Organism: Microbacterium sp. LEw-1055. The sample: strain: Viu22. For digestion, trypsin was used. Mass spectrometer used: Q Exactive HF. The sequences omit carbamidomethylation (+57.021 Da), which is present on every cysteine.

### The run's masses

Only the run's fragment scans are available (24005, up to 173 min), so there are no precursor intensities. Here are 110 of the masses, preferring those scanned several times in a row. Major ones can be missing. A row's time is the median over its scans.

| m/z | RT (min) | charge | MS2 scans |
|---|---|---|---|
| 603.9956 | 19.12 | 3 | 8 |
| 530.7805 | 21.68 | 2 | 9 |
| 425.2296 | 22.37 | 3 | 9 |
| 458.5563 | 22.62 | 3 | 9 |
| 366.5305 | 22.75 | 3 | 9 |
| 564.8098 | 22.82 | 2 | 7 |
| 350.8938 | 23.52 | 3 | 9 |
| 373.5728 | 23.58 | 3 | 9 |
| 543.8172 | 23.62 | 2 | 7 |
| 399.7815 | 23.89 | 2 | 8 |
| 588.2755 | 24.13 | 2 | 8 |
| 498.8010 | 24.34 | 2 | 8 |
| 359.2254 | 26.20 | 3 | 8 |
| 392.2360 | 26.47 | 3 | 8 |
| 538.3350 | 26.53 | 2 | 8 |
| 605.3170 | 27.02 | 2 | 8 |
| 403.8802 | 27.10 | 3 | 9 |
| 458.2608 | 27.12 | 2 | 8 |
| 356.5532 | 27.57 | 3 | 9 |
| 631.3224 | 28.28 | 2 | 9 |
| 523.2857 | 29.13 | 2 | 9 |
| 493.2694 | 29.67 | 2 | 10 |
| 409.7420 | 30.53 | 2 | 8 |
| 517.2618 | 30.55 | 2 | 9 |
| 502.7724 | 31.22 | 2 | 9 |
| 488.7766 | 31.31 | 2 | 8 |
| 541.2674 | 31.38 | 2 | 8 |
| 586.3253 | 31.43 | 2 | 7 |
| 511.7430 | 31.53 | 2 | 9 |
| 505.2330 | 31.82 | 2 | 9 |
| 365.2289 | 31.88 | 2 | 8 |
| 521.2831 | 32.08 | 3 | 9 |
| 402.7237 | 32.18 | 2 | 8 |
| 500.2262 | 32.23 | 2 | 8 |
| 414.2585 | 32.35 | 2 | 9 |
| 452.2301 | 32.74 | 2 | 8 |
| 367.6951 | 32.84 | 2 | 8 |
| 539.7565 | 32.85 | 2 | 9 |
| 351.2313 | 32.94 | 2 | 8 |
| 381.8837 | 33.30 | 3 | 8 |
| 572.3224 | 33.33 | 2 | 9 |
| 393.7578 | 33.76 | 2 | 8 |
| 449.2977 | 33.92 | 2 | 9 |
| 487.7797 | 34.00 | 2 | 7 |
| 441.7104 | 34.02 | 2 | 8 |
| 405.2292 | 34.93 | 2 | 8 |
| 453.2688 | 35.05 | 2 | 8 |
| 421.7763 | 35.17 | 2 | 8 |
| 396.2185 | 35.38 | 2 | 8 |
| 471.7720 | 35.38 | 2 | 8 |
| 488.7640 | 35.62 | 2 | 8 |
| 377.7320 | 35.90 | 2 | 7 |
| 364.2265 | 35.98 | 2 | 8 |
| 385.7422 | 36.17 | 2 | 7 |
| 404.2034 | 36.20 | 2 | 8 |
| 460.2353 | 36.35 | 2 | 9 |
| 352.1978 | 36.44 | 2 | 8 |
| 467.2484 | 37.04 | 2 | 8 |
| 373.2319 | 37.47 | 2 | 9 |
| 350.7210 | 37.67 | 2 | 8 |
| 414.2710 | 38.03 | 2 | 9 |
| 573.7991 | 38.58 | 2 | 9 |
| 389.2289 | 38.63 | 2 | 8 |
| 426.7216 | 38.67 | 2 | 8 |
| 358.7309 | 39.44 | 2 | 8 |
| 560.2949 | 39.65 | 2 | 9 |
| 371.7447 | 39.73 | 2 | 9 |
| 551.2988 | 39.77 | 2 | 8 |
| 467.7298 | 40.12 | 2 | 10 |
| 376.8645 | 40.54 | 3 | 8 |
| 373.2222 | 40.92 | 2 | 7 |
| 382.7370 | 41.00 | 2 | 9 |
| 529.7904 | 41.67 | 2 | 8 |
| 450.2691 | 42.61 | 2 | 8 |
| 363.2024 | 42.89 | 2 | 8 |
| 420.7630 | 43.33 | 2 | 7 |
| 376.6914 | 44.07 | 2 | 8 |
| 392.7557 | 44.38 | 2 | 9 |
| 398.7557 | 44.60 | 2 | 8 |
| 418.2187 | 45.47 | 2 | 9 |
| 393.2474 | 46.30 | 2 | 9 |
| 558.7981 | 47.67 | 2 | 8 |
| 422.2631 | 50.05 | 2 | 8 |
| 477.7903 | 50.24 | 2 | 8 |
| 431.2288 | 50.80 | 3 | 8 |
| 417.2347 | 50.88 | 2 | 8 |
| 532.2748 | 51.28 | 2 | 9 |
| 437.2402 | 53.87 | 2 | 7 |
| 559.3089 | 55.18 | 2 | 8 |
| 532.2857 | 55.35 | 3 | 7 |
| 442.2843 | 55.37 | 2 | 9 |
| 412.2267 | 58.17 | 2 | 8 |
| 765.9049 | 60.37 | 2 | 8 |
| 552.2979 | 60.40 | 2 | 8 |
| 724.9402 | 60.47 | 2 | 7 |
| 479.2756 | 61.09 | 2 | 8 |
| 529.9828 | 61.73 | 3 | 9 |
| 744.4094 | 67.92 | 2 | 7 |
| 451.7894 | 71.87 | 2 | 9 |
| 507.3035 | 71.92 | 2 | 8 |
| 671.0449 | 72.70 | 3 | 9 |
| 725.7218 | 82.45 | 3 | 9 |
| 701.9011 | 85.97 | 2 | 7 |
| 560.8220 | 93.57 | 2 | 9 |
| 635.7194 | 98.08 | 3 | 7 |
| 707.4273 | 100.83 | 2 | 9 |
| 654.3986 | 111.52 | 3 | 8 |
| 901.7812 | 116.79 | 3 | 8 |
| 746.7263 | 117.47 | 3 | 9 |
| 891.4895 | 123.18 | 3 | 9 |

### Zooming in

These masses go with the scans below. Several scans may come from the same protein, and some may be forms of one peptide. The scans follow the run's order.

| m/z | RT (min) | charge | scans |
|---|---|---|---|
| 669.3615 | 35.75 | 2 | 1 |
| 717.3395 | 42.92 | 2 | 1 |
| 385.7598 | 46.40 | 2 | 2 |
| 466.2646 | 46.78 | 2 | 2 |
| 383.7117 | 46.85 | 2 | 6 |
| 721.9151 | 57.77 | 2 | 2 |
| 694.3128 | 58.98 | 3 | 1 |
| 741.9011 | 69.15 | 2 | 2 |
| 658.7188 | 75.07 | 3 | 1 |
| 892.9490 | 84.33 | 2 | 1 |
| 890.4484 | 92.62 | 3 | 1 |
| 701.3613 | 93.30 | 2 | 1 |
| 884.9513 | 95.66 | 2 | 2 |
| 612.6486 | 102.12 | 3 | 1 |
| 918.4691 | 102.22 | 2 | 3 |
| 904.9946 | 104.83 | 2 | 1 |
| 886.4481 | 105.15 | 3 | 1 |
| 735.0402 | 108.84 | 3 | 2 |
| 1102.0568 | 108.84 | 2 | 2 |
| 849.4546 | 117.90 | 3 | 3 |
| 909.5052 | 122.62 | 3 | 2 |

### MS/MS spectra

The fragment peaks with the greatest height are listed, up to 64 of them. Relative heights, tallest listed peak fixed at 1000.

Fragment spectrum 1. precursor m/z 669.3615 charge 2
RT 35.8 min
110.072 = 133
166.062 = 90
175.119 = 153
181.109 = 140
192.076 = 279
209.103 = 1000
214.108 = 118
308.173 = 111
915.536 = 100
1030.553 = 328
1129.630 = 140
Best candidate: AHVDAIDEALKR
P(correct): 0.90
Competing matches: -
Ion assignments: b2 (209.10), y9 (1030.55), y1 (175.12), y10 (1129.63), a2 (181.11), imm H (110.07), b3 (308.17), y8 (915.54)

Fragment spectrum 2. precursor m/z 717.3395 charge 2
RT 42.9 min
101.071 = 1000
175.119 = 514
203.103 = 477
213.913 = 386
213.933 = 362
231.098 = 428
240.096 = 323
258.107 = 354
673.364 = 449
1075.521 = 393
Best candidate: TEQECLGELQAR
P(correct): 0.90
Competing matches: -
Ion assignments: imm Q (101.07), y1 (175.12), a2 (203.10), y6 (673.36), b2 (231.10), y9 (1075.52), EQ internal (258.11), EQ-H2O internal (240.10)

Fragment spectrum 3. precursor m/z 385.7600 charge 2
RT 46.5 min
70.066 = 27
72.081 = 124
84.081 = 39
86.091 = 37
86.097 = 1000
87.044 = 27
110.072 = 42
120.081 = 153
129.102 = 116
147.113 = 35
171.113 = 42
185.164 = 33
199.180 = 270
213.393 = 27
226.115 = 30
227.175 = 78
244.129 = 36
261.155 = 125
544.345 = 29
Best candidate: ILIVANK
P(correct): 0.90
Competing matches: -
Source protein: Type I restriction endonuclease subunit R (F6W70_15745, A0AAD3WZ33, Microbacterium maritypicum)
Ion assignments: imm L/I (86.10), a2 (199.18), y2 (261.16), imm V (72.08), y1-H2O (129.10), b2 (227.18), VA internal (171.11), imm K-NH3 (84.08), y2-NH3 (244.13), y1 (147.11), y5 (544.35)

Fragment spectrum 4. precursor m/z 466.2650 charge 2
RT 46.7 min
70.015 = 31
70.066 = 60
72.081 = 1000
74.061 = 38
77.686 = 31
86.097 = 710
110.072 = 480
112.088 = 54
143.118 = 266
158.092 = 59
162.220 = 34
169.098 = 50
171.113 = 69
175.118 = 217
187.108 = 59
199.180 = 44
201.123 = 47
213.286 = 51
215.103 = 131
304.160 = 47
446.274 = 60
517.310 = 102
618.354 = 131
Best candidate: VDVTALASR
P(correct): 0.99
Competing matches: -
Ion assignments: imm V (72.08), imm L/I (86.10), y1 (175.12), b2 (215.10), y6 (618.35), y5 (517.31), y4 (446.27), y1-NH3 (158.09), a2 (187.11), imm R-NH3 (112.09), VT internal (201.12), imm T (74.06)

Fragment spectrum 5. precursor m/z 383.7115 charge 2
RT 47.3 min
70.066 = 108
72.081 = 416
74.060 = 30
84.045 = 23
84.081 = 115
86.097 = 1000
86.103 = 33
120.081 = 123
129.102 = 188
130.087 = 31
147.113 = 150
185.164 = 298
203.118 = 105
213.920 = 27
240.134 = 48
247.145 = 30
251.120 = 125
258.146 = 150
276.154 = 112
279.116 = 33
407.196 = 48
Best candidate: no peptide assigned

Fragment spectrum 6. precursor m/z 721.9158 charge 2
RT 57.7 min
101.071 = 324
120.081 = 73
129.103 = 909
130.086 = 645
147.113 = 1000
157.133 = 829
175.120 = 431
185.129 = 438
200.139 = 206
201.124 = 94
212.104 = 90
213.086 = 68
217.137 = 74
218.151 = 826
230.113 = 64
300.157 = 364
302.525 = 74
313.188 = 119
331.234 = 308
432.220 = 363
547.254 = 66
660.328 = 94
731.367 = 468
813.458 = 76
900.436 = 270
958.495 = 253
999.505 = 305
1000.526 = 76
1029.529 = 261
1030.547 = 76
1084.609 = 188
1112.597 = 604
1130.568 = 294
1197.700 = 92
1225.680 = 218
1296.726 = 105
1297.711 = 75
Best candidate: LADLESRDVLLAK
P(correct): 0.99
Competing matches: -
Ion assignments: y1 (147.11), y1-H2O (129.10), a2 (157.13), y2 (218.15), y1-NH3 (130.09), b10 (1112.60), b2 (185.13), b3 (300.16), y3 (331.23), b9 (999.51), b8 (900.44), b11 (1225.68), y2-H2O (200.14), a10 (1084.61), b12 (1296.73), y2-NH3 (201.12)
Apparently also in the isolation window: AIQTANIALDAADR [z=2] - y1 (175.12), b3 (313.19), y4 (432.22), y6 (660.33), y7 (731.37), y9 (958.50), y10 (1029.53)

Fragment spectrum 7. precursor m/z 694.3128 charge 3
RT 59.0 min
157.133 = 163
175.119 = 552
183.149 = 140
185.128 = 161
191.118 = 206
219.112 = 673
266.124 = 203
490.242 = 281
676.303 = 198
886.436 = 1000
Best candidate: HQPTDESEAAEPLADWER
P(correct): 0.90
Competing matches: -
Ion assignments: y7 (886.44), y1 (175.12), y3 (490.24), b2 (266.12), y5 (676.30), LA-CO internal (157.13), LA internal (185.13)

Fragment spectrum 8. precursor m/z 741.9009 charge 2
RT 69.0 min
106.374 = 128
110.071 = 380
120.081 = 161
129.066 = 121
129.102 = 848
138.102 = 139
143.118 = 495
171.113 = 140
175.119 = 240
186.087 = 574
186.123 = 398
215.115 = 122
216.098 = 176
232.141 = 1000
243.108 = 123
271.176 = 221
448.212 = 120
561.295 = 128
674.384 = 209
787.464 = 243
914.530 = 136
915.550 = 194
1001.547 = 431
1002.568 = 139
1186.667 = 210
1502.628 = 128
Best candidate: none found

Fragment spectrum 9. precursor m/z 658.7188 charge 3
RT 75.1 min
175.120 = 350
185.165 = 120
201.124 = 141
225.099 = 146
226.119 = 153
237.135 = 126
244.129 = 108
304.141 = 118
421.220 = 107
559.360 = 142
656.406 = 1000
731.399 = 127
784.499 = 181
Best candidate: PSHVLSLLVEDKPGLLTR
P(correct): 0.90
Competing matches: -
Ion assignments: y6 (656.41), y1 (175.12), y7 (784.50), SH internal (225.10), y5 (559.36), LS internal (201.12), HV internal (237.14), b3-H2O (304.14), DK internal (244.13), b4 (421.22)

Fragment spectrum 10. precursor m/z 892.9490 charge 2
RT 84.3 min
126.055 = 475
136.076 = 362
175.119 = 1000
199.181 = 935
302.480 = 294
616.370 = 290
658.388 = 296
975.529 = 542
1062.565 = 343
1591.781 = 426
Best candidate: ILEGYM[+15.9949]SPFDATVVAR
P(correct): 0.90
Competing matches: -
Ion assignments: y1 (175.12), a2 (199.18), y9 (975.53), imm Y (136.08), y10 (1062.57), y6 (616.37)

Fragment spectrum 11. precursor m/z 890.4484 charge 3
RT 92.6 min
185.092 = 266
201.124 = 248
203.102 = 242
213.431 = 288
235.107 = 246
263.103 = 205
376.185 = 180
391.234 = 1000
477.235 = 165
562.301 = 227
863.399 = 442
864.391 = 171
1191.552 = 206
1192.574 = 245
Best candidate: TTIDFITATKGDTISLQGEDGNPFK
P(correct): 0.60
Competing matches: another sequence or form 0.40
Ion assignments: y3 (391.23), y8 (863.40), b2-H2O (185.09), IS internal (201.12), DF-CO internal (235.11), b2 (203.10), y5 (562.30), y11 (1191.55), DF internal (263.10), IDF internal (376.19), TIDF internal (477.24)

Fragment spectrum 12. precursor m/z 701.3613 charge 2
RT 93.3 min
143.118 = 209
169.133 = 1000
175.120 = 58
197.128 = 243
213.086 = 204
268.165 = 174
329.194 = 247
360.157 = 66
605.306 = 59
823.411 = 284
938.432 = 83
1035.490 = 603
Best candidate: GIPVPDFAFEPGR
P(correct): 0.99
Competing matches: -
Ion assignments: PV-CO internal (169.13), y9 (1035.49), y7 (823.41), y3 (329.19), PV internal (197.13), a2 (143.12), PD internal (213.09), b3 (268.17), y8 (938.43), PDF internal (360.16), y5 (605.31), y1 (175.12)

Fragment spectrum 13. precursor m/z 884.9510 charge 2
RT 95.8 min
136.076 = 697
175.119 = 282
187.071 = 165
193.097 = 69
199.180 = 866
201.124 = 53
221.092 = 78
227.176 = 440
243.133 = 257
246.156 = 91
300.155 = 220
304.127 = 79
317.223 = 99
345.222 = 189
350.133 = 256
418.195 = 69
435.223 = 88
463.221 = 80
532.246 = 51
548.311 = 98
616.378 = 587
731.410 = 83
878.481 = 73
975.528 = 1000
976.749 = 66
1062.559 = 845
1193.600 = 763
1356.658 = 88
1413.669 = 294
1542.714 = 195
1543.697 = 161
Relative to scan 10, this peptide measures about 16.00 Da lighter. The peaks in common include that scan's y1, y6, y9 and y10.
Best candidate: ILEGYMSPFDATVVAR
P(correct): 0.99
Competing matches: -
Ion assignments: y9 (975.53), a2 (199.18), y10 (1062.56), y11 (1193.60), imm Y (136.08), y6 (616.38), b2 (227.18), y1 (175.12), LE internal (243.13), EGY internal (350.13), LEG internal (300.16), y3 (345.22), EG internal (187.07), y2 (246.16), y12 (1356.66), y7 (731.41), LEGY internal (463.22), GY internal (221.09), y8 (878.48), GY-CO internal (193.10), TV internal (201.12)

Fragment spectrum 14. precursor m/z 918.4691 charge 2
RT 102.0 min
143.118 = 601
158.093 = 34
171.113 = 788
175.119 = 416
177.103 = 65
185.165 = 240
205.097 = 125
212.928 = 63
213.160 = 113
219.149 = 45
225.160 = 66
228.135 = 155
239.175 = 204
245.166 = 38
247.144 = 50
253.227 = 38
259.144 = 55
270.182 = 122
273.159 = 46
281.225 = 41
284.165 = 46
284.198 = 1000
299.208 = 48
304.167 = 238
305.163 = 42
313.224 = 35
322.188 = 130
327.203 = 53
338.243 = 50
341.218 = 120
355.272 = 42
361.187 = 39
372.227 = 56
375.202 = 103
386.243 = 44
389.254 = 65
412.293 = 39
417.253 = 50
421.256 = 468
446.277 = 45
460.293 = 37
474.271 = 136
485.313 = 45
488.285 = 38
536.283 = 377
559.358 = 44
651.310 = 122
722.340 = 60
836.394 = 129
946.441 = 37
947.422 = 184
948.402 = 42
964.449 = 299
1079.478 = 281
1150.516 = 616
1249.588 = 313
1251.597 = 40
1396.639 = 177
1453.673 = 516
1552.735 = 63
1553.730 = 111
Best candidate: GILVGFVADQNADDVFR
P(correct): 0.99
Competing matches: -
Ion assignments: b3 (284.20), b2 (171.11), y10 (1150.52), a2 (143.12), y13 (1453.67), y3 (421.26), y1 (175.12), y4 (536.28), y11 (1249.59), y8 (964.45), y9 (1079.48), LV-CO internal (185.17), VGF internal (304.17), y8-NH3 (947.42), y12 (1396.64), y2 (322.19), y7 (836.39), GF internal (205.10), y5 (651.31), LVG internal (270.18), LV internal (213.16), y14 isotope (1553.73), GFVA internal (375.20), GF-CO internal (177.10), y14 (1552.74), LVGF internal (417.25), FV internal (247.14), FV-CO internal (219.15), y2-NH3 (305.16), y8-H2O (946.44), y1-NH3 (158.09)

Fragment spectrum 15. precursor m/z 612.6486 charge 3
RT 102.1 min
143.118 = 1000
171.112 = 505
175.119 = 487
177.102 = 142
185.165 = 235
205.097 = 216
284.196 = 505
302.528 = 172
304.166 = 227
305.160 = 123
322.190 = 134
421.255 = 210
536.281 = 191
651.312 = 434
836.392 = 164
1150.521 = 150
Same neutral mass as scan 14, in a different charge state and at about the same time. Recurring here: that scan's b3, y1, y2, y3, y4, y5, y7 and y10.
Best candidate: GILVGFVADQNADDVFR
P(correct): 0.99
Competing matches: -
Ion assignments: a2 (143.12), b2 (171.11), b3 (284.20), y1 (175.12), y5 (651.31), VGF internal (304.17), GF internal (205.10), y3 (421.26), y4 (536.28), y7 (836.39), y10 (1150.52), GF-CO internal (177.10), y2 (322.19), y2-NH3 (305.16)

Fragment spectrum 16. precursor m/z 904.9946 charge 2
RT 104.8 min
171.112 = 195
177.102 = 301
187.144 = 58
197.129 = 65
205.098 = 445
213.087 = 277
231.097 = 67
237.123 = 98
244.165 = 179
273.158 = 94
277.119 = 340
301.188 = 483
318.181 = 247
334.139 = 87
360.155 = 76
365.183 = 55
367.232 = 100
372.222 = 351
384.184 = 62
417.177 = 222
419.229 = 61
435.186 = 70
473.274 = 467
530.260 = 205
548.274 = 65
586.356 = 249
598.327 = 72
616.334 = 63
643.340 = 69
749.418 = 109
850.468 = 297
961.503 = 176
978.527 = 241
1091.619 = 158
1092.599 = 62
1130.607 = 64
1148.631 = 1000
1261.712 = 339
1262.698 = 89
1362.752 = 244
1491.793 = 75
Best candidate: IGFETLGLQTYLTAGPK
P(correct): 0.99
Competing matches: -
Ion assignments: y11 (1148.63), y3 (301.19), y5 (473.27), GF internal (205.10), y4 (372.22), FE internal (277.12), y12 (1261.71), GF-CO internal (177.10), y8 (850.47), ET-H2O internal (213.09), y6 (586.36), b3 (318.18), y13 (1362.75), y9 (978.53), b5-H2O (530.26), b2 (171.11), y2 (244.17), y9-NH3 (961.50), y10 (1091.62), y7 (749.42), GFE internal (334.14), y14 (1491.79), GFET internal (435.19), b6-H2O (643.34), ET internal (231.10), b5 (548.27), y11-H2O (1130.61)

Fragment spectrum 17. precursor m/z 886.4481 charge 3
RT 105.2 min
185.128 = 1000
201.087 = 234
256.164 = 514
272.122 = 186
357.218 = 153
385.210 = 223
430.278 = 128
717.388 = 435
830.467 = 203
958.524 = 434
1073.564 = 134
Best candidate: IAAEITDEELRDEVDGALSAEAALR
P(correct): 0.90
Competing matches: -
Ion assignments: b2 (185.13), b3 (256.16), y7 (717.39), y10 (958.52), AE internal (201.09), b4 (385.21), y8 (830.47), AAE internal (272.12), y11 (1073.56), y4 (430.28)

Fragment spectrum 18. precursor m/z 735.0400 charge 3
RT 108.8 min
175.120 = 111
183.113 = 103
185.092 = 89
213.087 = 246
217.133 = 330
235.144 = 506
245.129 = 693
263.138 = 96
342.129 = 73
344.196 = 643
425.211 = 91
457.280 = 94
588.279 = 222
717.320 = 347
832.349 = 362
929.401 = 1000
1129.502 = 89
Best candidate: YVPFVIQGGLSLPDESYYR
P(correct): 0.90
Competing matches: -
Ion assignments: y7 (929.40), b2-H2O (245.13), VPF internal (344.20), a2 (235.14), y6 (832.35), y5 (717.32), PD internal (213.09), y4 (588.28), y1 (175.12), b2 (263.14), PFVI internal (457.28), PD-CO internal (185.09), y9 (1129.50), PDE internal (342.13)

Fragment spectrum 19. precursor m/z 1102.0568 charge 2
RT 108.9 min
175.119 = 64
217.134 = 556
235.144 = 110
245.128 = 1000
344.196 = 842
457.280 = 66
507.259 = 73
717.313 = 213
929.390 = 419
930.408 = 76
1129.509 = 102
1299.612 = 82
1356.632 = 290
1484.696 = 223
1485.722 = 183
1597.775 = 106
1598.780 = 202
Same neutral mass as scan 18, at another charge and at about the same time. Shared peaks include that scan's y1, y5, y7 and y9.
Best candidate: YVPFVIQGGLSLPDESYYR
P(correct): 0.99
Competing matches: -
Ion assignments: b2-H2O (245.13), VPF internal (344.20), y7 (929.39), y12 (1356.63), y13 (1484.70), y5 (717.31), b15-NH3 (1598.78), a2 (235.14), y14 (1597.78), y9 (1129.51), y11 (1299.61), b4 (507.26), PFVI internal (457.28), y1 (175.12)

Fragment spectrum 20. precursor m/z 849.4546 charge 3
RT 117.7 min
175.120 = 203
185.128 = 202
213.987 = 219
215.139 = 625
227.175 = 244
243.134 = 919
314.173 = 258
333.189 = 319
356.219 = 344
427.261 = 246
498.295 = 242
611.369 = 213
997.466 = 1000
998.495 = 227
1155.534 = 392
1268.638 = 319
Best candidate: ELILAALAEGPSILSAPLHSDDSAR
P(correct): 0.90
Competing matches: -
Ion assignments: y9 (997.47), b2 (243.13), a2 (215.14), y11 (1155.53), b3 (356.22), y12 (1268.64), y3 (333.19), LAE internal (314.17), LI internal (227.18), PSILS internal (498.30), b6 (611.37), y1 (175.12), LA internal (185.13)

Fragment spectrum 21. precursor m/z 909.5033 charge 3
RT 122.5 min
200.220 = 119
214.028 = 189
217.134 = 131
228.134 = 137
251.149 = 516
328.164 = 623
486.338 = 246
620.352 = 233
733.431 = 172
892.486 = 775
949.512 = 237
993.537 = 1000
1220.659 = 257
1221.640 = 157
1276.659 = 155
Best candidate: LHQQLITDPFTVLNLTGAYDVIVR
P(correct): 0.90
Competing matches: -
Ion assignments: y9 (993.54), y8 (892.49), b2 (251.15), y11 (1220.66), y4 (486.34), b8 (949.51), b5 (620.35), b6 (733.43), b11-H2O (1276.66), LN internal (228.13)

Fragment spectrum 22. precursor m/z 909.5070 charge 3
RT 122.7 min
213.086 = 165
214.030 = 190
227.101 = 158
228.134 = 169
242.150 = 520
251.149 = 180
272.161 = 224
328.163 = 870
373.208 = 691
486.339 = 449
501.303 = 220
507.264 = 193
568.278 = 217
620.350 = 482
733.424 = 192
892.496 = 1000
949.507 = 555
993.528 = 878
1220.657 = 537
Same precursor as scan 21 and at about the same time. Shared peaks include scan 21's b2, b5, b6, b8, y4, y8, y9 and y11.
Best candidate: LHQQLITDPFTVLNLTGAYDVIVR
P(correct): 0.90
Competing matches: -
Ion assignments: y8 (892.50), y9 (993.53), b8 (949.51), y11 (1220.66), QL internal (242.15), b5 (620.35), y4 (486.34), LTG internal (272.16), b4 (507.26), b6 (733.42), b2 (251.15), LN internal (228.13), DP internal (213.09)

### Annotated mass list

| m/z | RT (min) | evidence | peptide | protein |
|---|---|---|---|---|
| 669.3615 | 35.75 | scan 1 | AHVDAIDEALKR | - |
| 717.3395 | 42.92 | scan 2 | TEQECLGELQAR | - |
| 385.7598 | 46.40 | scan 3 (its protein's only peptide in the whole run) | ILIVANK | Type I restriction endonuclease subunit R (A0AAD3WZ33) (rests on one peptide) |
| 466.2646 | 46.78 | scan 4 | VDVTALASR | - |
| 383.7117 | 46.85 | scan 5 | no label | - |
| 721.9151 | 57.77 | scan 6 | LADLESRDVLLAK | - |
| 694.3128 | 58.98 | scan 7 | HQPTDESEAAEPLADWER | - |
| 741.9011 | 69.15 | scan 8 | no label | - |
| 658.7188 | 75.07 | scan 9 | PSHVLSLLVEDKPGLLTR | - |
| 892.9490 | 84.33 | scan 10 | ILEGYM[+15.9949]SPFDATVVAR | - |
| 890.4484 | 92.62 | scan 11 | TTIDFITATKGDTISLQGEDGNPFK (uncertain) | - |
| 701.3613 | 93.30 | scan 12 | GIPVPDFAFEPGR | - |
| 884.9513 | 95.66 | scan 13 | ILEGYMSPFDATVVAR | - |
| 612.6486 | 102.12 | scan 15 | GILVGFVADQNADDVFR | - |
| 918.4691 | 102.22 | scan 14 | GILVGFVADQNADDVFR | - |
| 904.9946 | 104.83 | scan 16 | IGFETLGLQTYLTAGPK | - |
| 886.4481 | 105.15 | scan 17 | IAAEITDEELRDEVDGALSAEAALR | - |
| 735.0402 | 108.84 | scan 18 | YVPFVIQGGLSLPDESYYR | - |
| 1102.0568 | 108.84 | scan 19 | YVPFVIQGGLSLPDESYYR | - |
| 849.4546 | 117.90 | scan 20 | ELILAALAEGPSILSAPLHSDDSAR | - |
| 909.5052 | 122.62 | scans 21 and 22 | LHQQLITDPFTVLNLTGAYDVIVR | - |